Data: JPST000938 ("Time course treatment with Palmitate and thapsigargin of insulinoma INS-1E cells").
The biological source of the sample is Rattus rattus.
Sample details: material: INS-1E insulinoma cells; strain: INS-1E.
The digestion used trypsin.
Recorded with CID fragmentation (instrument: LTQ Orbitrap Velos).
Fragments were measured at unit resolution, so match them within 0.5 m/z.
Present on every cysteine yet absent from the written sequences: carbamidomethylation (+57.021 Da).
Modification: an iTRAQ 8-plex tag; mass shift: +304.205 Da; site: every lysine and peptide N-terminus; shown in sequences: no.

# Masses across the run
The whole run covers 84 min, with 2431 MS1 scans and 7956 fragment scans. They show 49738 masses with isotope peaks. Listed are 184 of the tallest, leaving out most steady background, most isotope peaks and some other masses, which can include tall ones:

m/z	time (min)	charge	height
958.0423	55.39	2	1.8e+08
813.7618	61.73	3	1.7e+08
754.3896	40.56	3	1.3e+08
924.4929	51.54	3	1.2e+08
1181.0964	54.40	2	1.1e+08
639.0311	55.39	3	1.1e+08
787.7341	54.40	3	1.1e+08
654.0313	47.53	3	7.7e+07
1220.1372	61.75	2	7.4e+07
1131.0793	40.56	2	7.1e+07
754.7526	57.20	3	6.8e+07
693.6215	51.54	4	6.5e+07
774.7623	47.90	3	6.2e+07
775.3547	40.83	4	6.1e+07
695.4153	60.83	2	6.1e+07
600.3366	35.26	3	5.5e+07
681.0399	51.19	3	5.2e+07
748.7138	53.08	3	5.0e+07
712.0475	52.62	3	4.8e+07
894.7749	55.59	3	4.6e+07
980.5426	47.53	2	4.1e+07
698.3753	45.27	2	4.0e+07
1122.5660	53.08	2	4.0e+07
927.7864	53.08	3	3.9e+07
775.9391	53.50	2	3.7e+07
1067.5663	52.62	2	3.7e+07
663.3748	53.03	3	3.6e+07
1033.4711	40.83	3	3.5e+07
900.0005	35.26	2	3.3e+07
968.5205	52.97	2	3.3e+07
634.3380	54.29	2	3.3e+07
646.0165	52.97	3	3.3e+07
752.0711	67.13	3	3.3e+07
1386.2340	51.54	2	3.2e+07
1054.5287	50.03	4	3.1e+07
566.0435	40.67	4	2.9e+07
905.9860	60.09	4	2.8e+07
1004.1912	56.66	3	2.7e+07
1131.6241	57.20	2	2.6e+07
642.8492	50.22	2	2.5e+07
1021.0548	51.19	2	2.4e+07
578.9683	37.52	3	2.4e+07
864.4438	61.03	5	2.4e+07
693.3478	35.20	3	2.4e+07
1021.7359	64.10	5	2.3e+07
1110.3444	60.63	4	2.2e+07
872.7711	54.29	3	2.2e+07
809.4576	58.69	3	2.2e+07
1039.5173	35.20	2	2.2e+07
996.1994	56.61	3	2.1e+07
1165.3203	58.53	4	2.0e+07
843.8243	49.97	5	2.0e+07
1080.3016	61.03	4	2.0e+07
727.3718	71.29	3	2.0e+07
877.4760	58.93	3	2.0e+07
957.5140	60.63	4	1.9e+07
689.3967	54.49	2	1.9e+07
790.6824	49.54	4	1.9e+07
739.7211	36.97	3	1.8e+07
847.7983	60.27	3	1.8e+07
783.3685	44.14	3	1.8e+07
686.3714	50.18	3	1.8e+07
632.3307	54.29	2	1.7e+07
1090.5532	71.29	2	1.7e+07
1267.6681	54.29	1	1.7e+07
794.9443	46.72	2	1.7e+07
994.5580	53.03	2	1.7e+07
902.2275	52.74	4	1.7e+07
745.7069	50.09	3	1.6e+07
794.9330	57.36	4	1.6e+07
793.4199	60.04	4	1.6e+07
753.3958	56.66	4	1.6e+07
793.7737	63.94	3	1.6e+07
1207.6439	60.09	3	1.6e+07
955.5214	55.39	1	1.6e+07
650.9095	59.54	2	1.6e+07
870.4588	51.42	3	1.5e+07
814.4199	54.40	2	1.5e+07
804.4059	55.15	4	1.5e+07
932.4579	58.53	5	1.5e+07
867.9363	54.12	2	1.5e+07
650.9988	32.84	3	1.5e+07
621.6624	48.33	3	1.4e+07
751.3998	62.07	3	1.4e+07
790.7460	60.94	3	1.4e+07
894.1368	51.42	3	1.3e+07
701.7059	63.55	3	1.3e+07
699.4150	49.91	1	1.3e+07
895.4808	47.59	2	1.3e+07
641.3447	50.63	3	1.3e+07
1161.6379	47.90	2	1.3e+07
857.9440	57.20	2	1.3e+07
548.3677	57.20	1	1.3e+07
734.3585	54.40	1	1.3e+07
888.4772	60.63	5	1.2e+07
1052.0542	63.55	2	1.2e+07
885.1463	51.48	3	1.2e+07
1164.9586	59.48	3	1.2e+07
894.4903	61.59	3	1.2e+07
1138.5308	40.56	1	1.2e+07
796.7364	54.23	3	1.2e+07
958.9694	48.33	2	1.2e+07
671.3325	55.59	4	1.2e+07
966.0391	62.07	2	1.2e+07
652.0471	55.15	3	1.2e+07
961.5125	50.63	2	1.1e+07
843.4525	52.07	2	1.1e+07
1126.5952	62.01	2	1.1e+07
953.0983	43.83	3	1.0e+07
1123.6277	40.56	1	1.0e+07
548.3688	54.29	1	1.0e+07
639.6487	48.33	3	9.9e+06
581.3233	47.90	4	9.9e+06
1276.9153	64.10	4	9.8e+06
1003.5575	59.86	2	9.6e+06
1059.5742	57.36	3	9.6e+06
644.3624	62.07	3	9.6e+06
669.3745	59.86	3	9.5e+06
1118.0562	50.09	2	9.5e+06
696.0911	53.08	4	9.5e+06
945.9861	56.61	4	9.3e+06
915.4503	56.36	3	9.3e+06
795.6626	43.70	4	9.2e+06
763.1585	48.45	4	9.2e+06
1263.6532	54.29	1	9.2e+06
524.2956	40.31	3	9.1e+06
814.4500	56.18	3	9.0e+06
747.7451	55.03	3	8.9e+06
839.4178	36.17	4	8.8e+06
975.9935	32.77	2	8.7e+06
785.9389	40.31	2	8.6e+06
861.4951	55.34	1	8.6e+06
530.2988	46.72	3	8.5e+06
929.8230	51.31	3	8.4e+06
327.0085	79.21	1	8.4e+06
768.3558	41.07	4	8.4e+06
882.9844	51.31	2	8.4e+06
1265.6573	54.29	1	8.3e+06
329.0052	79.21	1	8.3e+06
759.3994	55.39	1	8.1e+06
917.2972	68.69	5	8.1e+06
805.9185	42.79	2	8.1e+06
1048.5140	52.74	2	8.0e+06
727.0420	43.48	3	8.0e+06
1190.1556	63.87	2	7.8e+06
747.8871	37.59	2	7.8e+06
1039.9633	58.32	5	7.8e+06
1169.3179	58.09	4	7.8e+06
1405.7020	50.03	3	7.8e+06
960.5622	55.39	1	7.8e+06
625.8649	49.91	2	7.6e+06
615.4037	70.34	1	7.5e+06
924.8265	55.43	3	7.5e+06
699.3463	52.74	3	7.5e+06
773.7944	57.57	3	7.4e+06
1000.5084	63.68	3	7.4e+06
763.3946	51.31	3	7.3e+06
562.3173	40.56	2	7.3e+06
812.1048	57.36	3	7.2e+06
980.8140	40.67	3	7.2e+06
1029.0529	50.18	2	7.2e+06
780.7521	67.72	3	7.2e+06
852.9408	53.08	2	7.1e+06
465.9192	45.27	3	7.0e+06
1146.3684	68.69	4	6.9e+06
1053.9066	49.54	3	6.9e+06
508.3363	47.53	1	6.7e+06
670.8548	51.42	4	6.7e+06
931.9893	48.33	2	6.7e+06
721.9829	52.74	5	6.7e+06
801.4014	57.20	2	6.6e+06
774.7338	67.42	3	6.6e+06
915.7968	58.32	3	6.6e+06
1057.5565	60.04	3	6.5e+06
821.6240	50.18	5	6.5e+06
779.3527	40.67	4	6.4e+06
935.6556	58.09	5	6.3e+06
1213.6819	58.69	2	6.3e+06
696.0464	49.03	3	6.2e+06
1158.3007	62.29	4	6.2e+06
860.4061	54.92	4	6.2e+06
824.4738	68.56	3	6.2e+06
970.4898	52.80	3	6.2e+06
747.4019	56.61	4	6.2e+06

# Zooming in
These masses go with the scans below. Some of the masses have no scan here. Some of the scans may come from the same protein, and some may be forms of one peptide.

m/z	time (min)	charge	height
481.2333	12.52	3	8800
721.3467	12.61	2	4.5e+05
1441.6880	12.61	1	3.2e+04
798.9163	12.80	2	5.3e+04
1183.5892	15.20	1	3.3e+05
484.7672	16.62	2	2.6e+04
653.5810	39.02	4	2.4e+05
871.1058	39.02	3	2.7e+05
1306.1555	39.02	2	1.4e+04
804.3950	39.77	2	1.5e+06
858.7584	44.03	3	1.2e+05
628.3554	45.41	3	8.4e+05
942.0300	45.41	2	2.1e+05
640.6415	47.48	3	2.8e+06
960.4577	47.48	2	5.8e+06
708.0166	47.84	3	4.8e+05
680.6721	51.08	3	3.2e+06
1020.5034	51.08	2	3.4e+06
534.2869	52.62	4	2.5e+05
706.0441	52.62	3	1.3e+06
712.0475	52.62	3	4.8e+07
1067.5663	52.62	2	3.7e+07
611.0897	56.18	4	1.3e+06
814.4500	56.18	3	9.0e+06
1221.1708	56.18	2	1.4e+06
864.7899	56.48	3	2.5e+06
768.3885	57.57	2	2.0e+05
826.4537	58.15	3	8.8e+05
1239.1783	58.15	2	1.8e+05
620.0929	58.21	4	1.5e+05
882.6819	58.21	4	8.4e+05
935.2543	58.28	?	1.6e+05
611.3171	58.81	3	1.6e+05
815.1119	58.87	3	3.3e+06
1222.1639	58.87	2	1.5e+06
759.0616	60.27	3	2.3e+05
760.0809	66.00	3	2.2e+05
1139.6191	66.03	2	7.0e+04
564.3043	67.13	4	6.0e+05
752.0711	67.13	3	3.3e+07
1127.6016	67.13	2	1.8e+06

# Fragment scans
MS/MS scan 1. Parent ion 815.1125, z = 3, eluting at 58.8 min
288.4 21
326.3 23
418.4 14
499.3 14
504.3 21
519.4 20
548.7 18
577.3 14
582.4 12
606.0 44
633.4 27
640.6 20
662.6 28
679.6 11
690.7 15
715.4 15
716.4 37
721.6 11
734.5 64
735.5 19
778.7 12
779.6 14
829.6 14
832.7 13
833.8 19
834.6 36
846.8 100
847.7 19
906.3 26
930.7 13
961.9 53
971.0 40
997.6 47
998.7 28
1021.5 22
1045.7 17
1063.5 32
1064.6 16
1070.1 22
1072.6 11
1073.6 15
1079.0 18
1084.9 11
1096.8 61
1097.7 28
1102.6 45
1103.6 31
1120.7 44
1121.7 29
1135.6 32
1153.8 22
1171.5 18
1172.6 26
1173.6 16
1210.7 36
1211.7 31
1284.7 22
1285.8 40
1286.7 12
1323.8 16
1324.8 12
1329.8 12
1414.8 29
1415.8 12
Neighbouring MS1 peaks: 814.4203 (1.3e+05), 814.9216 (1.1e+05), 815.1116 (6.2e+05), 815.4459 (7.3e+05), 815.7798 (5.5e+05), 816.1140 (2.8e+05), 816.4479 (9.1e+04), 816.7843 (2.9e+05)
Candidates:
  TITTLYVGGLGDTITETDLR, 99%
From: Pre-mRNA-splicing factor RBM22 (Rbm22, Q4V7D7, Rattus norvegicus)
Fragment assignments:
* 288.4 = y2
* 504.3 = y4
* 519.4 = b2
* 606.0 = b9^2
* 633.4 = y5
* 662.6 = b10^2
* 716.4 = y6-H2O
* 721.6 = b4
* 734.5 = y6
* 735.5 = y6 M+1
* 829.6 = y7-H2O
* 834.6 = b5
* 846.8 = b14-H2O^2
* 906.3 = b15^2
* 971.0 = b16^2
* 997.6 = b6
* 998.7 = b6 M+1
* 1063.5 = y9
* 1064.6 = y9 M+1
* 1096.8 = b7
* 1097.7 = b7 M+1
* 1120.7 = y10
* 1121.7 = y10 M+1
* 1135.6 = b19^2
* 1153.8 = b8
* 1210.7 = b9
* 1211.7 = b9 M+1
* 1323.8 = b10
* 1324.8 = b10 M+1
* 1329.8 = y13-H2O

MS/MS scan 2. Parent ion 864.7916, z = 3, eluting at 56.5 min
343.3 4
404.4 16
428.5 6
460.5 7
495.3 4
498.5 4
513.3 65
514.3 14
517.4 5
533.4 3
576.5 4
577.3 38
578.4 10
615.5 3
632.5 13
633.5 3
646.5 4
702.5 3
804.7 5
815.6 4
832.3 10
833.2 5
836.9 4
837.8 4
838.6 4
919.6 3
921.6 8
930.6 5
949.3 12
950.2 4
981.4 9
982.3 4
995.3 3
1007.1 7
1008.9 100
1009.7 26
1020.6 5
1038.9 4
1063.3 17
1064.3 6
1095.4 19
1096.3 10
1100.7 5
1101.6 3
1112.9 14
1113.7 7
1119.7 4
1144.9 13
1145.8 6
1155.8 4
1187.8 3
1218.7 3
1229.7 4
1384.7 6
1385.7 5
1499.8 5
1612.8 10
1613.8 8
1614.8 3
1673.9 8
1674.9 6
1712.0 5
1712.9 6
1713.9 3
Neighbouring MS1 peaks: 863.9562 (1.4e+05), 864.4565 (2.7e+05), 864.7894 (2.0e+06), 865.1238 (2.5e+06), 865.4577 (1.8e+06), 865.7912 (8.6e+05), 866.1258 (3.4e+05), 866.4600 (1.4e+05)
Candidates:
  VIDSSDVVVQVLDARDPM[+15.9949]GTR, 90%
From: Nucleolar GTP-binding protein 2 (Gnl2, F7ENI9, Rattus norvegicus)
Fragment assignments:
* 404.4 = b1
* 460.5 = y8^2
* 517.4 = b2
* 577.3 = y5
* 578.4 = y5 M+1
* 632.5 = b3
* 633.5 = b3 M+1
* 919.6 = y8
* 921.6 = b6
* 981.4 = y18^2
* 1008.9 = b16^2
* 1020.6 = b7
* 1095.4 = y20^2
* 1119.7 = b8
* 1218.7 = b9
* 1229.7 = y11-NH3
* 1673.9 = b13
* 1674.9 = b13 M+1

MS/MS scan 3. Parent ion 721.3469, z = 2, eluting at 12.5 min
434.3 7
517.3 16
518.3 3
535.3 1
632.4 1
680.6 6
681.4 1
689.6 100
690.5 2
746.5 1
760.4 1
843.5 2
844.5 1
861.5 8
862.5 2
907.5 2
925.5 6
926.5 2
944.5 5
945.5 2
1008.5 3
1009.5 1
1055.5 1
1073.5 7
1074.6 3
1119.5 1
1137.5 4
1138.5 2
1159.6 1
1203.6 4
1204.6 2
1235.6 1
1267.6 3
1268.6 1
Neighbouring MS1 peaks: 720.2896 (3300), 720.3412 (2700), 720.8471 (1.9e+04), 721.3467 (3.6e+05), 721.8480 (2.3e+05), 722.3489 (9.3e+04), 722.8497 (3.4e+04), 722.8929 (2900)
Candidates:
  ETM[+15.9949]QDLNDR, 99%
From: Keratin, type I cytoskeletal 18 (Krt18, Q5BJY9, Rattus norvegicus) (or a close relative)
Fragment assignments:
* 434.3 = b1
* 517.3 = y4
* 518.3 = y4 M+1
* 535.3 = b2
* 925.5 = b5
* 926.5 = b5 M+1
* 1008.5 = y8
* 1009.5 = y8 M+1
* 1267.6 = b8
* 1268.6 = b8 M+1

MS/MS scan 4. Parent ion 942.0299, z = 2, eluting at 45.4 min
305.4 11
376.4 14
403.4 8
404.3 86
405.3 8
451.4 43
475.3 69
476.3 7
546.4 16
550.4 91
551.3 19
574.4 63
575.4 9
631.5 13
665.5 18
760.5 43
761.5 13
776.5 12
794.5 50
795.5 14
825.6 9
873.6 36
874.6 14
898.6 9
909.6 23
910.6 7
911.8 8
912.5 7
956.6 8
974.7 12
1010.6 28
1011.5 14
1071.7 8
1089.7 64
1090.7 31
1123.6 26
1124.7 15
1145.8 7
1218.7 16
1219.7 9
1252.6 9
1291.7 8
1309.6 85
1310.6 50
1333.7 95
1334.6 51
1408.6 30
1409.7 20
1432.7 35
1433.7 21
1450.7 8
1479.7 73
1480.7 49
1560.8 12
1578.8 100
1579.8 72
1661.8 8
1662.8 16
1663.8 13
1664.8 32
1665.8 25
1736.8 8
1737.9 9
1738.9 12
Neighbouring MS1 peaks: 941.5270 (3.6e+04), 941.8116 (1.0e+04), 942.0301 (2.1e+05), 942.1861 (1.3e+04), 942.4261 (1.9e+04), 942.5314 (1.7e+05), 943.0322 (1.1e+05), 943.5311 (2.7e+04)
Candidates:
  VAVGELTDEDVK, 99%
From: DNA replication licensing factor MCM2 (Mcm2, D3ZP96, Rattus norvegicus)
Fragment assignments:
* 376.4 = a1
* 404.3 = b1
* 405.3 = b1 M+1
* 451.4 = y1
* 475.3 = b2
* 476.3 = b2 M+1
* 546.4 = a3
* 550.4 = y2
* 551.3 = y2 M+1
* 574.4 = b3
* 575.4 = b3 M+1
* 631.5 = b4
* 665.5 = y3
* 760.5 = b5
* 761.5 = b5 M+1
* 776.5 = y4-H2O
* 794.5 = y4
* 795.5 = y4 M+1
* 873.6 = b6
* 874.6 = b6 M+1
* 909.6 = y5
* 910.6 = y5 M+1
* 956.6 = b7-H2O
* 974.7 = b7
* 1010.6 = y6
* 1011.5 = y6 M+1
* 1071.7 = b8-H2O
* 1089.7 = b8
* 1090.7 = b8 M+1
* 1123.6 = y7
* 1124.7 = y7 M+1
* 1218.7 = b9
* 1219.7 = b9 M+1
* 1252.6 = y8
* 1291.7 = y9-H2O
* 1309.6 = y9
* 1310.6 = y9 M+1
* 1333.7 = b10
* 1334.6 = b10 M+1
* 1408.6 = y10
* 1409.7 = y10 M+1
* 1432.7 = b11
* 1433.7 = b11 M+1
* 1479.7 = y11
* 1480.7 = y11 M+1

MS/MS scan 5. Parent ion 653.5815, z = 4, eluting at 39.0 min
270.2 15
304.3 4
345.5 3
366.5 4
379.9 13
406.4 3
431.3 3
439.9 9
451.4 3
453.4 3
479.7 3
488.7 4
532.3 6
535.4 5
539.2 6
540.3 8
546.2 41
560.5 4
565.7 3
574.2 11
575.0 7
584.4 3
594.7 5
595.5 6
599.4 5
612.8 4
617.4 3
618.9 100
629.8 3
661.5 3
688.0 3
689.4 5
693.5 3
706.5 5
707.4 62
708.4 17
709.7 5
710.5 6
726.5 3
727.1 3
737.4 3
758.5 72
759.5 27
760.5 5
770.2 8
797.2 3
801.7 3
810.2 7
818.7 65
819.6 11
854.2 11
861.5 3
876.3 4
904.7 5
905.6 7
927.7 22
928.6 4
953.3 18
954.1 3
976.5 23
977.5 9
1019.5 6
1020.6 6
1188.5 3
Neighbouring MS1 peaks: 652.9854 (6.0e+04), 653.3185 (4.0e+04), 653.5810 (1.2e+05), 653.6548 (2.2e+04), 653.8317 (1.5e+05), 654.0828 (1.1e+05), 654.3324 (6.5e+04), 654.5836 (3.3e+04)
Candidates:
  TEGDPGDPSKNFPEVEER, 99%
From: Ectopic P-granules 5 autophagy tethering factor (Epg5, A0A0G2JZ84, Rattus norvegicus)
Fragment assignments:
* 304.3 = y2
* 379.9 = y6^2
* 406.4 = b1
* 532.3 = y4
* 535.4 = b2
* 540.3 = y11-H2O^3
* 546.2 = y11^3
* 574.2 = b3-H2O
* 661.5 = y5
* 689.4 = b4-H2O
* 707.4 = b4
* 708.4 = b4 M+1
* 726.5 = y9^2
* 758.5 = y6
* 759.5 = y6 M+1
* 770.2 = y10^2
* 818.7 = y11^2
* 854.2 = b11^2
* 861.5 = b6
* 904.7 = y13^2
* 905.6 = y7
* 927.7 = b12^2
* 953.3 = y14^2
* 976.5 = b7
* 977.5 = b7 M+1
* 1019.5 = y8

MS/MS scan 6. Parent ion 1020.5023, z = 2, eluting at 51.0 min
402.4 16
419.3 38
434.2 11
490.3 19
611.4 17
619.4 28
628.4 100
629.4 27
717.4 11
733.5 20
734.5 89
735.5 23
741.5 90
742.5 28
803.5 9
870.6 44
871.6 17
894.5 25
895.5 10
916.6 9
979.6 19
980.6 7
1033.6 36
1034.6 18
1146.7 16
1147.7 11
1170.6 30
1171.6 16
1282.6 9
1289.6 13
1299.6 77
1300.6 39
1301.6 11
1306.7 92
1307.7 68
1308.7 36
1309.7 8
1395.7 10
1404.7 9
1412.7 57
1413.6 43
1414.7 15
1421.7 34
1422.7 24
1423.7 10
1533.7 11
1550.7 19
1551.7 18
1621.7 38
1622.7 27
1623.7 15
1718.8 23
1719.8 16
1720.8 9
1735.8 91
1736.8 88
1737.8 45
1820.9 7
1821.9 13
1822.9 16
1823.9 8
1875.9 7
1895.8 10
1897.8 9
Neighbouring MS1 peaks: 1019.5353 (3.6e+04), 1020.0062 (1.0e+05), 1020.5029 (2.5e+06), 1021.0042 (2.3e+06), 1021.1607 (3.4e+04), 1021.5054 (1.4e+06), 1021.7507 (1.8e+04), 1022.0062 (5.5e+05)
Candidates:
  NAEDCLYELPENIR, 99%
From: Similar to human chromosome 9 open reading frame 78 (C3h9orf78, D3ZKZ0, Rattus norvegicus)
Fragment assignments:
* 402.4 = y3
* 419.3 = b1
* 490.3 = b2
* 611.4 = y5-NH3
* 619.4 = b3
* 628.4 = y5
* 629.4 = y5 M+1
* 717.4 = b4-NH3
* 734.5 = b4
* 735.5 = b4 M+1
* 741.5 = y6
* 742.5 = y6 M+1
* 870.6 = y7
* 871.6 = y7 M+1
* 894.5 = b5
* 895.5 = b5 M+1
* 979.6 = a6
* 1033.6 = y8
* 1034.6 = y8 M+1
* 1146.7 = y9
* 1147.7 = y9 M+1
* 1170.6 = b7
* 1171.6 = b7 M+1
* 1282.6 = b8-NH3
* 1289.6 = y10-NH3
* 1299.6 = b8
* 1300.6 = b8 M+1
* 1306.7 = y10
* 1307.7 = y10 M+1
* 1395.7 = b9-NH3
* 1404.7 = y11-NH3
* 1412.7 = b9
* 1413.6 = b9 M+1
* 1421.7 = y11
* 1422.7 = y11 M+1
* 1533.7 = y12-NH3
* 1550.7 = y12
* 1551.7 = y12 M+1
* 1621.7 = y13
* 1622.7 = y13 M+1

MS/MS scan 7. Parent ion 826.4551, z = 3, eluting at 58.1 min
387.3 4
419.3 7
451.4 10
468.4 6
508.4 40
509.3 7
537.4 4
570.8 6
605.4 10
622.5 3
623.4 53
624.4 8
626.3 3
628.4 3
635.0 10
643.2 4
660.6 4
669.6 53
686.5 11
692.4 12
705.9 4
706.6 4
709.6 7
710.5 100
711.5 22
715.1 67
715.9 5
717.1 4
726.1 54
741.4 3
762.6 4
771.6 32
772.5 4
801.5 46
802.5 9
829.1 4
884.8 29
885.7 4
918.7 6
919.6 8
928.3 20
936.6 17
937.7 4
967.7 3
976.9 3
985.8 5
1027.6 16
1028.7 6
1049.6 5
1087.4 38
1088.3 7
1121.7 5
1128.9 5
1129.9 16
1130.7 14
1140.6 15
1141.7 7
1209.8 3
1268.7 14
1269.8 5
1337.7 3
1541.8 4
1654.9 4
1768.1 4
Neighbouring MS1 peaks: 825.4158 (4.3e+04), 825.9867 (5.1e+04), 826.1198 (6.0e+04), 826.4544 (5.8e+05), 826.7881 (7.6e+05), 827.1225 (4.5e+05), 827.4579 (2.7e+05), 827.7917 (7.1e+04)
Candidates:
  NGPLDPELQCLLLSDGK, 99%
From: Solute carrier family 37 member 1 (Slc37a1, A0ABK0M3B7, Rattus norvegicus)
Fragment assignments:
* 419.3 = b1
* 451.4 = y1
* 508.4 = y2
* 509.3 = y2 M+1
* 570.8 = b8^2
* 605.4 = y8^2 or y3-H2O
* 623.4 = y3
* 624.4 = y3 M+1
* 635.0 = b9^2
* 669.6 = y9^2
* 686.5 = b4
* 692.4 = y4-H2O
* 705.9 = b10-H2O^2
* 710.5 = y4
* 711.5 = y4 M+1
* 715.1 = b10^2
* 726.1 = y10^2
* 762.6 = b11-H2O^2
* 771.6 = b11^2
* 801.5 = b5
* 802.5 = b5 M+1
* 884.8 = b13^2
* 928.3 = b14^2
* 936.6 = y6
* 937.7 = y6 M+1
* 1027.6 = b7
* 1028.7 = b7 M+1
* 1049.6 = y7
* 1140.6 = b8
* 1141.7 = b8 M+1
* 1209.8 = y8
* 1268.7 = b9
* 1269.8 = b9 M+1
* 1337.7 = y9
* 1541.8 = b11
* 1654.9 = b12
* 1768.1 = b13

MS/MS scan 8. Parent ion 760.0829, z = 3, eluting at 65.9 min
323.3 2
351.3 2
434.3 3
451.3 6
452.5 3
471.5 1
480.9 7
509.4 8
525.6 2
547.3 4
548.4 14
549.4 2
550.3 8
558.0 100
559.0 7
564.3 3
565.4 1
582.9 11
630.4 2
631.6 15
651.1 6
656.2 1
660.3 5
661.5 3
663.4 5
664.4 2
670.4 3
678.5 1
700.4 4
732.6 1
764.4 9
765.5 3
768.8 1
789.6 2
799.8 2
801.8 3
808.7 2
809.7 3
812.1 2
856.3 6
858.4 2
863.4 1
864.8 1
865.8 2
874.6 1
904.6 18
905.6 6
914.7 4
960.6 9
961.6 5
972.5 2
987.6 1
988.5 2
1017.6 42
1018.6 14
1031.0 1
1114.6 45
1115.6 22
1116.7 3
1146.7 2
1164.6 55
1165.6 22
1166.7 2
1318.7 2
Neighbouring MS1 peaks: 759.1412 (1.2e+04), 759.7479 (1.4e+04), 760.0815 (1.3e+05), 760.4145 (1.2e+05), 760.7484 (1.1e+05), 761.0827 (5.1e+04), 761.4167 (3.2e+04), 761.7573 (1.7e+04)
Candidates:
  ELLEDLFPGPVTLVM[+15.9949]ER, 99%
From: Threonylcarbamoyl-AMP synthase (Yrdc, Q499R4, Rattus norvegicus)
Fragment assignments:
* 434.3 = b1
* 451.3 = y3
* 480.9 = y8^2
* 509.4 = y9^2
* 547.3 = b2
* 550.3 = y4
* 558.0 = y10^2
* 582.9 = b7^2
* 631.6 = b8^2 or y11^2
* 663.4 = y5
* 664.4 = y5 M+1
* 764.4 = y6
* 765.5 = y6 M+1
* 904.6 = b5
* 960.6 = y8
* 961.6 = y8 M+1
* 1017.6 = y9 or b6
* 1114.6 = y10
* 1115.6 = y10 M+1
* 1164.6 = b7
* 1165.6 = b7 M+1
* 1318.7 = b9

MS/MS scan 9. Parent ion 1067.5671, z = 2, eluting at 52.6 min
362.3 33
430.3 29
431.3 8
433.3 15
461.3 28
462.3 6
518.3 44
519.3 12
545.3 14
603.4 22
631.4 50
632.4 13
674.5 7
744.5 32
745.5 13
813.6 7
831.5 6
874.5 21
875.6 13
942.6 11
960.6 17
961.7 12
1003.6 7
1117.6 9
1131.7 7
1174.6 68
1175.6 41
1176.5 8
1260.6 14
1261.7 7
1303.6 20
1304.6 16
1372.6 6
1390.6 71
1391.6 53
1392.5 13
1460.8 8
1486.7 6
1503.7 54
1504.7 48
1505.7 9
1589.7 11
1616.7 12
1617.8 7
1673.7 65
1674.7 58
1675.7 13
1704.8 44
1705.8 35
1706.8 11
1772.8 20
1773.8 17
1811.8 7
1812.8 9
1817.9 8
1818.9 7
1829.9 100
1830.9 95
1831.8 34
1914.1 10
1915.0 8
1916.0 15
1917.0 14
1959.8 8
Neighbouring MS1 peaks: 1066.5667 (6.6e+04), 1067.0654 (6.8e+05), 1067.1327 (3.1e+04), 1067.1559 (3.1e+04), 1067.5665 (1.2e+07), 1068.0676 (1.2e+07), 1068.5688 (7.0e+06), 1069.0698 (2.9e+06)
Candidates:
  GVGIISEGNETVEDIAAR, 99%
From: Sodium/potassium-transporting ATPase subunit alpha-1 (Atp1a1, P06685, Rattus norvegicus) (or a close relative)
Fragment assignments:
* 362.3 = b1
* 430.3 = y4
* 431.3 = y4 M+1
* 433.3 = a2
* 461.3 = b2
* 462.3 = b2 M+1
* 518.3 = b3
* 519.3 = b3 M+1
* 545.3 = y5
* 603.4 = a4
* 631.4 = b4
* 632.4 = b4 M+1
* 674.5 = y6
* 744.5 = b5
* 745.5 = b5 M+1
* 813.6 = b6-H2O
* 831.5 = b6
* 874.5 = y8
* 875.6 = y8 M+1
* 942.6 = b7-H2O
* 960.6 = b7
* 961.7 = b7 M+1
* 1003.6 = y9
* 1117.6 = y10
* 1131.7 = b9
* 1174.6 = y11
* 1175.6 = y11 M+1
* 1260.6 = b10
* 1261.7 = b10 M+1
* 1303.6 = y12
* 1304.6 = y12 M+1
* 1372.6 = y13-H2O
* 1390.6 = y13
* 1391.6 = y13 M+1
* 1460.8 = b12
* 1486.7 = y14-NH3
* 1503.7 = y14
* 1504.7 = y14 M+1
* 1589.7 = b13
* 1616.7 = y15
* 1617.8 = y15 M+1
* 1673.7 = y16
* 1674.7 = y16 M+1
* 1704.8 = b14
* 1705.8 = b14 M+1
* 1772.8 = y17
* 1773.8 = y17 M+1
* 1817.9 = b15
* 1818.9 = b15 M+1

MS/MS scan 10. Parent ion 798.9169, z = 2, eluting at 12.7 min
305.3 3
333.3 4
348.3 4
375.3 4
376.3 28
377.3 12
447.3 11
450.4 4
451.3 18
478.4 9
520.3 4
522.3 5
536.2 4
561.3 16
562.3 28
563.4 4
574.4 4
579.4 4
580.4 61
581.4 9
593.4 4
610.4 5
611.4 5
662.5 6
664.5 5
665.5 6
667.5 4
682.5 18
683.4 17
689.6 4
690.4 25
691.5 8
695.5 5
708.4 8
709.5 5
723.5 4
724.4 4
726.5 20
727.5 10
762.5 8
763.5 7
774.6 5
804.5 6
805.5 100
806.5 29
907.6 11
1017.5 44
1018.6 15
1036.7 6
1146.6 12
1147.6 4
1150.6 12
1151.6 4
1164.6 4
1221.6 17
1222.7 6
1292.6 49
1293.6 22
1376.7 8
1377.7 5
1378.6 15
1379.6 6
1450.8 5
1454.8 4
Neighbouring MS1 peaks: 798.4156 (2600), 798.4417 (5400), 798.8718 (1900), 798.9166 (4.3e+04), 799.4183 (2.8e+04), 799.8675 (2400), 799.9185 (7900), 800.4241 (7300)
Candidates:
  AANEDPDEK, 99%
From: Cyclic AMP-dependent transcription factor ATF-2 (Atf2, Q00969, Rattus norvegicus)
Fragment assignments:
* 348.3 = a1
* 376.3 = b1
* 447.3 = b2
* 451.3 = y1
* 561.3 = b3
* 562.3 = y2-H2O
* 580.4 = y2
* 581.4 = y2 M+1
* 662.5 = a4
* 690.4 = b4
* 691.5 = b4 M+1
* 695.5 = y3
* 774.6 = y4-H2O
* 805.5 = b5
* 806.5 = b5 M+1
* 907.6 = y5
* 1017.5 = b7
* 1036.7 = y6
* 1146.6 = b8
* 1147.6 = b8 M+1
* 1150.6 = y7
* 1151.6 = y7 M+1
* 1221.6 = y8
* 1222.7 = y8 M+1

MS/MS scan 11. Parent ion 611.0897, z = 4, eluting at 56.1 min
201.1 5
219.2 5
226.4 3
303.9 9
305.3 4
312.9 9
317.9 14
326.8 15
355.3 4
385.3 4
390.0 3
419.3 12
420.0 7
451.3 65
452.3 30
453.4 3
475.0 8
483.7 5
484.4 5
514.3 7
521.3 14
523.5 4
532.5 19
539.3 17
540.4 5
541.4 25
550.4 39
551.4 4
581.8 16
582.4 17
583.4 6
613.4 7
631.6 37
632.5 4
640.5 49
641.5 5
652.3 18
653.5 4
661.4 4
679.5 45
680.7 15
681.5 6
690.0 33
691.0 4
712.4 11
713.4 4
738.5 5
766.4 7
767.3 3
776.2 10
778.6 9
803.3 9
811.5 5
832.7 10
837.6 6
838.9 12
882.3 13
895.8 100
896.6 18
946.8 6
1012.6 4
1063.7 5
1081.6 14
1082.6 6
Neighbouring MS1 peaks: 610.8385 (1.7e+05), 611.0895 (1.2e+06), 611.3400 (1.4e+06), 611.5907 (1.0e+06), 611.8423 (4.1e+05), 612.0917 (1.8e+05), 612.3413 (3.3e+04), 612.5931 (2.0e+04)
Candidates:
  M[+15.9949]SINAEDVVVGDLVEVK, 99%
From: Sodium/potassium-transporting ATPase subunit alpha-1 (Atp1a1, P06685, Rattus norvegicus)
Fragment assignments:
* 326.8 = b3^2
* 390.0 = y4^2
* 419.3 = b5^2
* 451.3 = y1
* 521.3 = b2-H2O
* 532.5 = y7^2 or y2-H2O
* 539.3 = b2
* 540.4 = b2 M+1
* 541.4 = b7^2
* 550.4 = y2
* 551.4 = y2 M+1
* 581.8 = y8^2 or b8-H2O^2
* 631.6 = y9^2
* 640.5 = b9^2
* 652.3 = b3
* 653.5 = b3 M+1
* 679.5 = y3
* 680.7 = y3 M+1
* 690.0 = b10^2
* 766.4 = b4
* 767.3 = b4 M+1
* 776.2 = b12^2
* 778.6 = y4
* 803.3 = y12^2
* 832.7 = b13^2
* 837.6 = b5
* 838.9 = y13^2
* 882.3 = b14^2
* 895.8 = y14^2
* 1063.7 = y7
* 1081.6 = b7
* 1082.6 = b7 M+1

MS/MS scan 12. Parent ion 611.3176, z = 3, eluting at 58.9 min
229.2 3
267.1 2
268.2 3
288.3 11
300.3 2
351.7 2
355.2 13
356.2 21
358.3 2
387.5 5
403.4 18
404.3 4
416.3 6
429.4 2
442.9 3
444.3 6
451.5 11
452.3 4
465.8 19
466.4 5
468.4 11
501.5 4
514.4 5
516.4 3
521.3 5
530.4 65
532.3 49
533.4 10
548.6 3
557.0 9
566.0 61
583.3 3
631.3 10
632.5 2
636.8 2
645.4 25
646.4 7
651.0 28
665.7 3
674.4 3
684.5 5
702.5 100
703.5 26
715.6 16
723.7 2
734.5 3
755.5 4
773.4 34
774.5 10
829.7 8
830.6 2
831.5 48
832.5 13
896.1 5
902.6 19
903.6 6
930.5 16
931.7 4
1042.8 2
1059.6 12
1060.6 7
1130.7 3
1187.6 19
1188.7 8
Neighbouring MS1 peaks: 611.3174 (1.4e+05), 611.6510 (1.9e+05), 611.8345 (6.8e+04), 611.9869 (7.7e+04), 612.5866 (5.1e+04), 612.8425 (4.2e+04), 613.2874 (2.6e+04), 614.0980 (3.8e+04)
Candidates:
  YYAEVEAGIEDLR, 99%
From: Exocyst complex component 2 (Exoc2, O54921, Rattus norvegicus)
Fragment assignments:
* 288.3 = y2
* 387.5 = y7^2
* 403.4 = y3
* 404.3 = y3 M+1
* 468.4 = b1
* 501.5 = y9^2
* 514.4 = y4-H2O
* 521.3 = b6-H2O^2
* 530.4 = b6^2
* 532.3 = y4
* 533.4 = y4 M+1
* 557.0 = b7-H2O^2 or y10-H2O^2
* 566.0 = y10^2 or b7^2
* 631.3 = b2
* 632.5 = b2 M+1
* 645.4 = y5
* 646.4 = y5 M+1
* 651.0 = b9^2
* 702.5 = y6 or b3
* 715.6 = b10^2
* 755.5 = y7-H2O
* 829.7 = b12^2
* 831.5 = b4
* 832.5 = b4 M+1
* 902.6 = y8
* 903.6 = y8 M+1
* 930.5 = b5
* 931.7 = b5 M+1
* 1059.6 = b6
* 1060.6 = b6 M+1
* 1187.6 = b8
* 1188.7 = b8 M+1

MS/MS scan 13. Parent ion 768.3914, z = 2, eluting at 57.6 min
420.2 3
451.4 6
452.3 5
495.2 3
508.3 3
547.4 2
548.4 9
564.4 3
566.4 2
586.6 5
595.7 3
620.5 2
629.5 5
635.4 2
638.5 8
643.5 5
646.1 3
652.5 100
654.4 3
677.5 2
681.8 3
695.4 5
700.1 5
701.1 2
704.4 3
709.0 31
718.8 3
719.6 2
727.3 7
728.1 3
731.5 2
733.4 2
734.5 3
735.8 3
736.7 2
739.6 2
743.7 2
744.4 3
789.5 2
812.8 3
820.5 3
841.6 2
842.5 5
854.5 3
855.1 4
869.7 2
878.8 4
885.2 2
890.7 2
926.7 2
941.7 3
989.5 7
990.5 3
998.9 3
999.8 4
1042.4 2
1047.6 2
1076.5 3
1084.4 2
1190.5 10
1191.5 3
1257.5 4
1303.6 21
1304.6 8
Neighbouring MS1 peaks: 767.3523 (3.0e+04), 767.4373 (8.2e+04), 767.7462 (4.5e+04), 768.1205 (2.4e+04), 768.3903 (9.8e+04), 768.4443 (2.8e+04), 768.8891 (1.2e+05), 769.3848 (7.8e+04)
Candidates:
  FNEFM[+15.9949]SNILT, 99%
From: Phosphatidylinositol 5-phosphate 4-kinase type-2 beta (Pip4k2b, O88377, Rattus norvegicus)
Fragment assignments:
* 452.3 = b1
* 547.4 = y5
* 548.4 = b2-H2O
* 566.4 = b2
* 695.4 = b3
* 842.5 = b4
* 989.5 = b5
* 990.5 = b5 M+1
* 1076.5 = b6
* 1084.4 = y9
* 1190.5 = b7
* 1191.5 = b7 M+1
* 1303.6 = b8
* 1304.6 = b8 M+1

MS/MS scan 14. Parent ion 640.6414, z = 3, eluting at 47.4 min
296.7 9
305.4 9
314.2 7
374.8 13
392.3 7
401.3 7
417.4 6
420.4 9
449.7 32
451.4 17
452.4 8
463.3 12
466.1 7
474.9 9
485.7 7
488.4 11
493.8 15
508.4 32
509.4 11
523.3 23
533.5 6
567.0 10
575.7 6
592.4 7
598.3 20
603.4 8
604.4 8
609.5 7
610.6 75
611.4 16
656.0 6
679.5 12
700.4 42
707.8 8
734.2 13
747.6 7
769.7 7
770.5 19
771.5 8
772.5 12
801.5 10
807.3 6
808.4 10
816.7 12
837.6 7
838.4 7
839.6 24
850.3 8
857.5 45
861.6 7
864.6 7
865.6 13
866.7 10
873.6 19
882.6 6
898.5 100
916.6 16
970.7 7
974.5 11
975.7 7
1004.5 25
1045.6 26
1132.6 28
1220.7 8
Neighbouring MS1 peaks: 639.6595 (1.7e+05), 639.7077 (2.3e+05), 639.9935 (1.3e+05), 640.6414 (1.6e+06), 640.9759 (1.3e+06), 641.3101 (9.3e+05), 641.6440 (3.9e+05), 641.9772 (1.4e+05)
Candidates:
  GTFCSFDTPDEAIR, 99%
From: 4-aminobutyrate aminotransferase, mitochondrial (Abat, P50554, Rattus norvegicus)
Fragment assignments:
* 392.3 = y7-H2O^2
* 401.3 = y7^2
* 463.3 = b2
* 488.4 = y4
* 523.3 = y9-H2O^2
* 567.0 = y10-H2O^2
* 592.4 = b3-H2O
* 603.4 = y5
* 610.6 = b8^2 or b3
* 656.0 = y11^2
* 700.4 = y6
* 770.5 = b4
* 771.5 = b4 M+1
* 772.5 = b11-H2O^2
* 801.5 = y7
* 839.6 = b5-H2O
* 857.5 = b5
* 864.6 = b13-H2O^2
* 873.6 = b13^2
* 916.6 = y8
* 1004.5 = b6
* 1045.6 = y9-H2O
* 1132.6 = y10-H2O
* 1220.7 = b8

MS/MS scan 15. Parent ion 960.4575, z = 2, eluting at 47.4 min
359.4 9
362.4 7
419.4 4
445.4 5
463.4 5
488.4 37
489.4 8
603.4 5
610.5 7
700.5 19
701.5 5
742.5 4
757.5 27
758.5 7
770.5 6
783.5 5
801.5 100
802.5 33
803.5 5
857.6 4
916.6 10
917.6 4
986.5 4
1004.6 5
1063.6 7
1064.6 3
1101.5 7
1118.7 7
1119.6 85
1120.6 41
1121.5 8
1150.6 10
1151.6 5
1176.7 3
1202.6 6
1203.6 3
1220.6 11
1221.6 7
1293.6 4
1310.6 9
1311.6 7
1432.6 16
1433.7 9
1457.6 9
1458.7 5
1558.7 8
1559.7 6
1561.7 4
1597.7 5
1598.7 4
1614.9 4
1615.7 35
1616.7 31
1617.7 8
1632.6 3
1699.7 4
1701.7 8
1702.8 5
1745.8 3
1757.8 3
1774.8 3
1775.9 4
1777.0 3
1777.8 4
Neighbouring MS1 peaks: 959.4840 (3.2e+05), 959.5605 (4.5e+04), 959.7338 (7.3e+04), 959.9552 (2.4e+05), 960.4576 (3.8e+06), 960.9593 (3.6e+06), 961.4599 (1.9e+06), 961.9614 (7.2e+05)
Same neutral mass as scan 14, in a different charge state and at about the same time. Recurring here: scan 14's b5, b6, b8, y4, y5, y6, y7 and y8.
Candidates:
  GTFCSFDTPDEAIR, 99%
From: 4-aminobutyrate aminotransferase, mitochondrial (Abat, P50554, Rattus norvegicus)
Fragment assignments:
* 359.4 = y3
* 362.4 = b1
* 445.4 = b2-H2O
* 463.4 = b2
* 488.4 = y4
* 489.4 = y4 M+1
* 603.4 = y5
* 610.5 = b3
* 700.5 = y6
* 701.5 = y6 M+1
* 742.5 = a4
* 770.5 = b4
* 783.5 = y7-H2O
* 801.5 = y7
* 802.5 = y7 M+1
* 857.6 = b5
* 916.6 = y8
* 917.6 = y8 M+1
* 986.5 = b6-H2O
* 1004.6 = b6
* 1063.6 = y9
* 1064.6 = y9 M+1
* 1101.5 = b7-H2O
* 1119.6 = b7
* 1120.6 = b7 M+1
* 1150.6 = y10
* 1151.6 = y10 M+1
* 1202.6 = b8-H2O
* 1203.6 = b8-H2O M+1
* 1220.6 = b8
* 1221.6 = b8 M+1
* 1293.6 = y11-NH3
* 1310.6 = y11
* 1311.6 = y11 M+1
* 1432.6 = b10
* 1433.7 = b10 M+1
* 1457.6 = y12
* 1458.7 = y12 M+1
* 1558.7 = y13
* 1559.7 = y13 M+1
* 1561.7 = b11
* 1745.8 = b13

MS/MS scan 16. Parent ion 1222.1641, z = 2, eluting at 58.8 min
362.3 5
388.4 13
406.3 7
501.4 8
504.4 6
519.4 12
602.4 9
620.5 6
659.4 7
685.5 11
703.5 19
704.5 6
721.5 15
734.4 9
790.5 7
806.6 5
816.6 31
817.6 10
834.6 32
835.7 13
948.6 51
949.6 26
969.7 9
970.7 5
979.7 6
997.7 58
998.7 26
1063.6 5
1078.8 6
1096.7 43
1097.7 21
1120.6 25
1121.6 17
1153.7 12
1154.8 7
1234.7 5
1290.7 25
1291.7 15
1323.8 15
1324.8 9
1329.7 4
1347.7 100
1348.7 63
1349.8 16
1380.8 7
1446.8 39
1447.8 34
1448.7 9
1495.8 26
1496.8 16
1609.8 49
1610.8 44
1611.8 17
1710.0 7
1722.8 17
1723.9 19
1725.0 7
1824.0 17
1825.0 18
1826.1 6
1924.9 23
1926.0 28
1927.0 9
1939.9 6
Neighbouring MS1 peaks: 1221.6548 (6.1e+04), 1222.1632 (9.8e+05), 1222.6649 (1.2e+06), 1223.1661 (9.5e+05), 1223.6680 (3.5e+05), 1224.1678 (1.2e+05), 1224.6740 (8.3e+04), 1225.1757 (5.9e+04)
Same neutral mass as scan 1, at another charge and at about the same time. Recurring here: that scan's b6, b7, b8, b10, y4, y6, y9 and y10.
Candidates:
  TITTLYVGGLGDTITETDLR, 99%
From: Pre-mRNA-splicing factor RBM22 (Rbm22, Q4V7D7, Rattus norvegicus)
Fragment assignments:
* 406.3 = b1
* 501.4 = b2-H2O
* 504.4 = y4
* 519.4 = b2
* 602.4 = b3-H2O
* 620.5 = b3
* 703.5 = b4-H2O
* 721.5 = b4
* 734.4 = y6
* 806.6 = a5
* 816.6 = b5-H2O
* 817.6 = b5-H2O M+1
* 834.6 = b5
* 835.7 = b5 M+1
* 948.6 = y8
* 949.6 = y8 M+1
* 969.7 = a6
* 979.7 = b6-H2O
* 997.7 = b6
* 998.7 = b6 M+1
* 1063.6 = y9
* 1078.8 = b7-H2O
* 1096.7 = b7
* 1097.7 = b7 M+1
* 1120.6 = y10
* 1121.6 = y10 M+1
* 1153.7 = b8
* 1154.8 = b8 M+1
* 1290.7 = y12
* 1291.7 = y12 M+1
* 1323.8 = b10
* 1324.8 = b10 M+1
* 1329.7 = y13-H2O
* 1347.7 = y13
* 1348.7 = y13 M+1
* 1380.8 = b11
* 1446.8 = y14
* 1447.8 = y14 M+1
* 1495.8 = b12
* 1496.8 = b12 M+1
* 1609.8 = y15
* 1610.8 = y15 M+1
* 1710.0 = b14
* 1722.8 = y16
* 1723.9 = y16 M+1
* 1824.0 = y17
* 1825.0 = y17 M+1
* 1924.9 = y18
* 1926.0 = y18 M+1

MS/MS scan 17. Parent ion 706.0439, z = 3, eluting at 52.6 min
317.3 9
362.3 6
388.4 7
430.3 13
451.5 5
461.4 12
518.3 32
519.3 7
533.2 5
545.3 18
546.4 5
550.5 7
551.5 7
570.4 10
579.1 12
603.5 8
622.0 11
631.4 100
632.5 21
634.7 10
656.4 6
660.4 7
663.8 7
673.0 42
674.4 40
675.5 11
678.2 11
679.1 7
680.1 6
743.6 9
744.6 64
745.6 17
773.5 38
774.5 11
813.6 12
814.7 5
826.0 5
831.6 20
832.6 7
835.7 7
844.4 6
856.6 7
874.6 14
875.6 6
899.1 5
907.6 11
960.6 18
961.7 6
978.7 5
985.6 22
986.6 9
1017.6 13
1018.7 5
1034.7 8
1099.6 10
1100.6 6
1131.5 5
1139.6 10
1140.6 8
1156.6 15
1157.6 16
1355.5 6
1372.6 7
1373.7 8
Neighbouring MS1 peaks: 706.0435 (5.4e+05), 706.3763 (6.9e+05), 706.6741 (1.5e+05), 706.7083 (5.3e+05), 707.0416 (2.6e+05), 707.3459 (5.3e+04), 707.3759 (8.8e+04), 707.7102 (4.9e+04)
Against scan 9, this peptide measures about 18.01 Da lighter. The peaks in common include that scan's b5, b6, b7, b9, y4, y5, y6 and y8. Moved by the same mass: that scan's y9 to 985.6, y10 to 1099.6, y11 to 1156.6, y13 to 1372.6.
Candidates:
  GVGIISEGNE[-18.0106]TVEDIAAR, 85%
  GVGIISEGNET[-18.0106]VEDIAAR, 5%
Same sequence; the site is what is uncertain.
From: Sodium/potassium-transporting ATPase subunit alpha-1 (Atp1a1, P06685, Rattus norvegicus) (or a close relative)
Fragment assignments, taking the likeliest candidate:
* 317.3 = y3
* 362.3 = b1
* 430.3 = y4
* 461.4 = b2
* 518.3 = b3
* 519.3 = b3 M+1
* 545.3 = y5
* 546.4 = y5 M+1
* 550.5 = y10^2
* 579.1 = y11^2
* 603.5 = a4
* 622.0 = b10^2
* 631.4 = b4
* 632.5 = b4 M+1
* 656.4 = y6-H2O
* 674.4 = y6
* 675.5 = y6 M+1
* 743.6 = y14^2
* 744.6 = b5
* 745.6 = b5 M+1
* 773.5 = y7
* 774.5 = y7 M+1
* 813.6 = b6-H2O
* 814.7 = b6-H2O M+1
* 831.6 = b6
* 832.6 = b6 M+1
* 856.6 = y8-H2O
* 874.6 = y8
* 875.6 = y8 M+1
* 960.6 = b7
* 961.7 = b7 M+1
* 985.6 = y9
* 986.6 = y9 M+1
* 1017.6 = b8
* 1018.7 = b8 M+1
* 1099.6 = y10
* 1100.6 = y10 M+1
* 1131.5 = b9
* 1139.6 = y11-NH3
* 1140.6 = y11-NH3 M+1
* 1156.6 = y11
* 1372.6 = y13

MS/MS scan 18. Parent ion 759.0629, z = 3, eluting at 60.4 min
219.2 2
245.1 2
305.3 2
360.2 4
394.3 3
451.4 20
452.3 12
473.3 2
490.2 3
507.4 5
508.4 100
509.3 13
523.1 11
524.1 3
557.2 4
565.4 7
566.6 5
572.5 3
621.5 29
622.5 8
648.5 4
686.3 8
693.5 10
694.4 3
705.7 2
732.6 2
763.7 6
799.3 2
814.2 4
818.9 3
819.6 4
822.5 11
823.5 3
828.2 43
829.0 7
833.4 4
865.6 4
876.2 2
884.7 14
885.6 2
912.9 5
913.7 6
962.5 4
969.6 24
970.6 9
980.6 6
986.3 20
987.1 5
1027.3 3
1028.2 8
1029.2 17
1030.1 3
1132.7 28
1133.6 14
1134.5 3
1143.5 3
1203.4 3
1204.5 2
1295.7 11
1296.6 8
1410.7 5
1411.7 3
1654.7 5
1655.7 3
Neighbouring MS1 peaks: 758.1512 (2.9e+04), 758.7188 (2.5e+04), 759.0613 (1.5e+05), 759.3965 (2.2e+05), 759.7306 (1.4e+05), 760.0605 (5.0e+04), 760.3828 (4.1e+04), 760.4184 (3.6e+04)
Candidates:
  FLQEFYYDDELGK, 99%
From: DNA replication licensing factor MCM7 (Mcm7, A6KSS8, Rattus norvegicus)
Fragment assignments:
* 451.4 = y1
* 508.4 = y2
* 509.3 = y2 M+1
* 565.4 = b2
* 572.5 = y7^2
* 621.5 = y3
* 622.5 = y3 M+1
* 648.5 = b7^2
* 693.5 = b3
* 694.4 = b3 M+1
* 822.5 = b4
* 823.5 = b4 M+1
* 828.2 = b10^2
* 865.6 = y5
* 884.7 = b11^2
* 969.6 = b5
* 970.6 = b5 M+1
* 980.6 = y6
* 1132.7 = b6
* 1133.6 = b6 M+1
* 1143.5 = y7
* 1295.7 = b7
* 1296.6 = b7 M+1
* 1410.7 = b8
* 1411.7 = b8 M+1
* 1654.7 = b10
* 1655.7 = b10 M+1

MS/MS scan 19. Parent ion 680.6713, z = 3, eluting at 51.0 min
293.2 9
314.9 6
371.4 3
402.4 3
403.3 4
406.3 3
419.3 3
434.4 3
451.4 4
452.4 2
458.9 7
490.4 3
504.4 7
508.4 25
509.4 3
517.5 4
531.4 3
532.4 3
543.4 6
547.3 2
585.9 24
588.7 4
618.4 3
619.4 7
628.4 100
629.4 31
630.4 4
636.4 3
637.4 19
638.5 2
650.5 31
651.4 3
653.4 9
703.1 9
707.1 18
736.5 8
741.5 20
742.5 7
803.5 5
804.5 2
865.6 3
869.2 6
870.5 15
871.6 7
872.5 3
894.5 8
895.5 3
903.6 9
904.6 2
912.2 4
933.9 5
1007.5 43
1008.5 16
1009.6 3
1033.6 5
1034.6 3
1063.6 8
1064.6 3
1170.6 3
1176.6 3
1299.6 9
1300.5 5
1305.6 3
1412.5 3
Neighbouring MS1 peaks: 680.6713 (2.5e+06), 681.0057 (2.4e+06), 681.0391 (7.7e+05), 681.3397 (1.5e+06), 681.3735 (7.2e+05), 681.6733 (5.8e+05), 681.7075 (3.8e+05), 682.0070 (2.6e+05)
The same neutral mass as scan 6, in a different charge state and at about the same time. The peaks in common include scan 6's b5, b7, b8, y3, y5, y6, y7 and y8.
Candidates:
  NAEDCLYELPENIR, 99%
From: Similar to human chromosome 9 open reading frame 78 (C3h9orf78, D3ZKZ0, Rattus norvegicus)
Fragment assignments:
* 402.4 = y3
* 419.3 = b1
* 490.4 = b2
* 508.4 = y8-H2O^2
* 517.5 = y8^2
* 531.4 = y4
* 585.9 = b7^2
* 619.4 = b3
* 628.4 = y5
* 629.4 = y5 M+1
* 650.5 = b8^2
* 703.1 = y11-NH3^2
* 707.1 = b9^2
* 741.5 = y6
* 742.5 = y6 M+1
* 870.5 = y7
* 871.6 = y7 M+1
* 894.5 = b5
* 895.5 = b5 M+1
* 1007.5 = b6
* 1008.5 = b6 M+1
* 1033.6 = y8
* 1034.6 = y8 M+1
* 1170.6 = b7
* 1299.6 = b8
* 1300.5 = b8 M+1

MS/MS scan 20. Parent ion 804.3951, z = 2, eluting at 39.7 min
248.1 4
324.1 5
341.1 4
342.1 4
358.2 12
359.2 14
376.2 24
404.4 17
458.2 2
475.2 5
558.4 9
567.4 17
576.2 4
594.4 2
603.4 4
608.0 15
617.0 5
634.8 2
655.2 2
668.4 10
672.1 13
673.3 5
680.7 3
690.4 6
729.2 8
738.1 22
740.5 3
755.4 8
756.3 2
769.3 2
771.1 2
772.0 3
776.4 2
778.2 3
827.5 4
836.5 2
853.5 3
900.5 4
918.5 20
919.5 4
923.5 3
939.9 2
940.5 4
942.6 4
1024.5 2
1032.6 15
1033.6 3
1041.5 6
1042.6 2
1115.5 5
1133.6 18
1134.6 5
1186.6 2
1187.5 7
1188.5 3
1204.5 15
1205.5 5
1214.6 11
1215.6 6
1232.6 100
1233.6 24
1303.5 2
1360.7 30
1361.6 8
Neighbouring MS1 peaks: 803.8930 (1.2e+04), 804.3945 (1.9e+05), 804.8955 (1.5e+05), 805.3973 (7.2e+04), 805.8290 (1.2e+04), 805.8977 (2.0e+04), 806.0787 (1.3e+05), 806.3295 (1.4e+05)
Candidates: unknown

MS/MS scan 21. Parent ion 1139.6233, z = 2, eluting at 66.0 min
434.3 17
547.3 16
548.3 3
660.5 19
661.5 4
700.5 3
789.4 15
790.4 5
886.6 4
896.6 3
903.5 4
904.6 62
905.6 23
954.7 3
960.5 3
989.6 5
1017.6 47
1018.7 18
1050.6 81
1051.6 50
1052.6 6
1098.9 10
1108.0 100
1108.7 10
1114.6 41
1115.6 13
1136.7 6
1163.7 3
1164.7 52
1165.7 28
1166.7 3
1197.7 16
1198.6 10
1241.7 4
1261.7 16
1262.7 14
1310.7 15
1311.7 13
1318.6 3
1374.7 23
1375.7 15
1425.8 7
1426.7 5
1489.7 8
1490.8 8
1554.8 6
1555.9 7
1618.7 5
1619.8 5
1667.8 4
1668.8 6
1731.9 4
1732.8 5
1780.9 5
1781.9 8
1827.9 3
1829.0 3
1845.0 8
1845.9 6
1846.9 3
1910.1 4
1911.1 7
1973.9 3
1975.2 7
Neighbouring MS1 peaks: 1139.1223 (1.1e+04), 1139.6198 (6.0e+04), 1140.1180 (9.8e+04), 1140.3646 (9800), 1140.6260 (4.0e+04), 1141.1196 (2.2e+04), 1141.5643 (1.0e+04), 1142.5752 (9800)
Same neutral mass as scan 8, in a different charge state and at about the same time. Shared peaks include scan 8's b1, b2, b5, b7, b9, y8 and y10.
Candidates:
  ELLEDLFPGPVTLVM[+15.9949]ER, 90%
From: Threonylcarbamoyl-AMP synthase (Yrdc, Q499R4, Rattus norvegicus)
Fragment assignments:
* 434.3 = b1
* 547.3 = b2
* 548.3 = b2 M+1
* 660.5 = b3
* 661.5 = b3 M+1
* 789.4 = b4
* 790.4 = b4 M+1
* 886.6 = b5-H2O
* 904.6 = b5
* 905.6 = b5 M+1
* 960.5 = y8
* 989.6 = a6
* 1017.6 = b6 or y9
* 1114.6 = y10
* 1115.6 = y10 M+1
* 1136.7 = a7
* 1164.7 = b7
* 1165.7 = b7 M+1
* 1261.7 = y11 or b8
* 1318.6 = b9
* 1374.7 = y12
* 1375.7 = y12 M+1
* 1489.7 = y13
* 1490.8 = y13 M+1
* 1618.7 = y14
* 1619.8 = y14 M+1
* 1731.9 = y15
* 1732.8 = y15 M+1
* 1845.0 = y16
* 1845.9 = y16 M+1
* 1975.2 = b15

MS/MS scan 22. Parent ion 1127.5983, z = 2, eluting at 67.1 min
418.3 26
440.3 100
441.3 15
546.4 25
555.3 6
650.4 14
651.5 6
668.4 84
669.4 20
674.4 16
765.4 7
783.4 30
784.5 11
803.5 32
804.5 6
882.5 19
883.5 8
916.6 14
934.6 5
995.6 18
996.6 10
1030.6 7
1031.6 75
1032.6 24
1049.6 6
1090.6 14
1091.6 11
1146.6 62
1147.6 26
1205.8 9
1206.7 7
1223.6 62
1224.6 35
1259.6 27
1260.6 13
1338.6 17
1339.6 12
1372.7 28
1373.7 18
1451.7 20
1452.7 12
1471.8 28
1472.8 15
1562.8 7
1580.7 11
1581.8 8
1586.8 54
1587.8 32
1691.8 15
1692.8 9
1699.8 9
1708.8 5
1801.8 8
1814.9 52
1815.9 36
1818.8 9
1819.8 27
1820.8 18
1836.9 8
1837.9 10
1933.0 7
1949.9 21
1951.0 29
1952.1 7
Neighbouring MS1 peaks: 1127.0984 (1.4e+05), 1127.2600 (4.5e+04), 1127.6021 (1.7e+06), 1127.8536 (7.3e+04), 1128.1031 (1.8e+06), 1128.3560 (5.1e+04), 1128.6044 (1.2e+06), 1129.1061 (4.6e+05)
Candidates:
  LQQELDDLLVDLDHQR, 99%
From: Myosin-9 (Myh9, Q62812, Rattus norvegicus)
Fragment assignments:
* 418.3 = b1
* 440.3 = y3
* 441.3 = y3 M+1
* 546.4 = b2
* 555.3 = y4
* 650.4 = y5-H2O
* 651.5 = y5-H2O M+1
* 668.4 = y5
* 669.4 = y5 M+1
* 674.4 = b3
* 765.4 = y6-H2O
* 783.4 = y6
* 784.5 = y6 M+1
* 803.5 = b4
* 804.5 = b4 M+1
* 882.5 = y7
* 883.5 = y7 M+1
* 916.6 = b5
* 995.6 = y8
* 996.6 = y8 M+1
* 1031.6 = b6
* 1032.6 = b6 M+1
* 1090.6 = y9-H2O
* 1146.6 = b7
* 1147.6 = b7 M+1
* 1223.6 = y10
* 1224.6 = y10 M+1
* 1259.6 = b8
* 1260.6 = b8 M+1
* 1338.6 = y11
* 1339.6 = y11 M+1
* 1372.7 = b9
* 1373.7 = b9 M+1
* 1451.7 = y12
* 1452.7 = y12 M+1
* 1471.8 = b10
* 1472.8 = b10 M+1
* 1562.8 = y13-H2O
* 1580.7 = y13
* 1581.8 = y13 M+1
* 1586.8 = b11
* 1587.8 = b11 M+1
* 1691.8 = y14-NH3
* 1692.8 = y14-NH3 M+1
* 1699.8 = b12
* 1708.8 = y14
* 1814.9 = b13
* 1815.9 = b13 M+1
* 1818.8 = y15-H2O
* 1836.9 = y15
* 1837.9 = y15 M+1
* 1952.1 = b14

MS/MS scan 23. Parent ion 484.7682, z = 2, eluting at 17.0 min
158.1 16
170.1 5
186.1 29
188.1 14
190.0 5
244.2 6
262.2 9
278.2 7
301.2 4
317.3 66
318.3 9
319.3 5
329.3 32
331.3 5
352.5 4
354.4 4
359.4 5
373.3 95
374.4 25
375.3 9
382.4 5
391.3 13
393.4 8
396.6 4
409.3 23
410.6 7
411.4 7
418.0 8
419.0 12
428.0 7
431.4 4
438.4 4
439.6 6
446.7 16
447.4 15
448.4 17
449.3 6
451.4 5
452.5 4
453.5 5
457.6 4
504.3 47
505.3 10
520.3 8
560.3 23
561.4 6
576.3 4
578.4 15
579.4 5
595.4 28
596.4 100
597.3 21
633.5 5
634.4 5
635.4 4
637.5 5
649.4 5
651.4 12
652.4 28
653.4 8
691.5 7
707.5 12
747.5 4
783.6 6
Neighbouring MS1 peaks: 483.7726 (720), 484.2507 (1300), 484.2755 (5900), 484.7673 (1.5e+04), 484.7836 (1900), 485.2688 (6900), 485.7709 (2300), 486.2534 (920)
Candidates: no peptide assigned

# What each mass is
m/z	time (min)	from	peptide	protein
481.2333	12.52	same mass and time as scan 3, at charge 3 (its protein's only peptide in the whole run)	ETM[+15.9949]QDLNDR	Krt18 (or a close relative) (rests on one peptide)
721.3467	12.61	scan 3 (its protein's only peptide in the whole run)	ETM[+15.9949]QDLNDR	Krt18 (or a close relative) (rests on one peptide)
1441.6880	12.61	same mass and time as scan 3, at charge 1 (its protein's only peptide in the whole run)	ETM[+15.9949]QDLNDR	Krt18 (or a close relative) (rests on one peptide)
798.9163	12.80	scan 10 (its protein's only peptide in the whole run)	AANEDPDEK	Atf2 (rests on one peptide)
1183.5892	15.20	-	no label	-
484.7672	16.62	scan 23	no label	-
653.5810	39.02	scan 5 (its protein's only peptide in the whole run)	TEGDPGDPSKNFPEVEER	Epg5 (rests on one peptide)
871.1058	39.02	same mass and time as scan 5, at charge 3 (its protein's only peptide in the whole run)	TEGDPGDPSKNFPEVEER	Epg5 (rests on one peptide)
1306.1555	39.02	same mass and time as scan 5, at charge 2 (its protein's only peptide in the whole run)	TEGDPGDPSKNFPEVEER	Epg5 (rests on one peptide)
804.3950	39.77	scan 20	no label	-
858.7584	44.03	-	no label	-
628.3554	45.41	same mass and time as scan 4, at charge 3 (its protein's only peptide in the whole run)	VAVGELTDEDVK	Mcm2 (rests on one peptide)
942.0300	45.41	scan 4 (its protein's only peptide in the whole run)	VAVGELTDEDVK	Mcm2 (rests on one peptide)
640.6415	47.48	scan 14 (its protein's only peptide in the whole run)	GTFCSFDTPDEAIR	Abat (rests on one peptide)
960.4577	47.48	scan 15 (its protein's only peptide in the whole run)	GTFCSFDTPDEAIR	Abat (rests on one peptide)
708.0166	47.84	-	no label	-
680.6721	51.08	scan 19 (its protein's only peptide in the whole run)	NAEDCLYELPENIR	C3h9orf78 (rests on one peptide)
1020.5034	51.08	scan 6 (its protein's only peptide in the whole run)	NAEDCLYELPENIR	C3h9orf78 (rests on one peptide)
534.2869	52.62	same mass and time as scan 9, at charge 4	GVGIISEGNETVEDIAAR	Atp1a1 (or a close relative)
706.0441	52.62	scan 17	GVGIISEGNE[-18.0106]TVEDIAAR (site uncertain)	Atp1a1 (or a close relative)
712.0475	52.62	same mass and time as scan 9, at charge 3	GVGIISEGNETVEDIAAR	Atp1a1 (or a close relative)
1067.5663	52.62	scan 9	GVGIISEGNETVEDIAAR	Atp1a1 (or a close relative)
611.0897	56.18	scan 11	M[+15.9949]SINAEDVVVGDLVEVK	Atp1a1
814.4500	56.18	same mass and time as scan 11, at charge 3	M[+15.9949]SINAEDVVVGDLVEVK	Atp1a1
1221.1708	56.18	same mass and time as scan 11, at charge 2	M[+15.9949]SINAEDVVVGDLVEVK	Atp1a1
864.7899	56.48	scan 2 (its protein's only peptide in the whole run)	VIDSSDVVVQVLDARDPM[+15.9949]GTR	Gnl2 (rests on one peptide)
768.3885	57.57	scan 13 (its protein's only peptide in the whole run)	FNEFM[+15.9949]SNILT	Pip4k2b (rests on one peptide)
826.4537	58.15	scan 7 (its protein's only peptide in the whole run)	NGPLDPELQCLLLSDGK	Slc37a1 (rests on one peptide)
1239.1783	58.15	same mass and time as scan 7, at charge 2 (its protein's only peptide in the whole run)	NGPLDPELQCLLLSDGK	Slc37a1 (rests on one peptide)
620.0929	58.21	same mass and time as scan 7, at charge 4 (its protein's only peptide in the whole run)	NGPLDPELQCLLLSDGK	Slc37a1 (rests on one peptide)
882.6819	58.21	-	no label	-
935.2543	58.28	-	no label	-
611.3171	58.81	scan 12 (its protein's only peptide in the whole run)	YYAEVEAGIEDLR	Exoc2 (rests on one peptide)
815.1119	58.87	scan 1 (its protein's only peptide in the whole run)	TITTLYVGGLGDTITETDLR	Rbm22 (rests on one peptide)
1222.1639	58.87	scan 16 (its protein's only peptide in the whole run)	TITTLYVGGLGDTITETDLR	Rbm22 (rests on one peptide)
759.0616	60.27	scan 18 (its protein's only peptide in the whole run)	FLQEFYYDDELGK	Mcm7 (rests on one peptide)
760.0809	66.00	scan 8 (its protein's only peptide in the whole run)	ELLEDLFPGPVTLVM[+15.9949]ER	Yrdc (rests on one peptide)
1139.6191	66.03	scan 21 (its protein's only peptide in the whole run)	ELLEDLFPGPVTLVM[+15.9949]ER	Yrdc (rests on one peptide)
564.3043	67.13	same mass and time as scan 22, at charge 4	LQQELDDLLVDLDHQR	Myh9
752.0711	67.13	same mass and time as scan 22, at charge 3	LQQELDDLLVDLDHQR	Myh9
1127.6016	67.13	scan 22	LQQELDDLLVDLDHQR	Myh9

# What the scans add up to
- Scans 9, 11 and 17: 2 peptides of Sodium/potassium-transporting ATPase subunit alpha-1 (Atp1a1, P06685, Rattus norvegicus). These scans cover residues 178-194 and 630-647 of its 1023 residues. 1 of the peptides could also come from a close relative.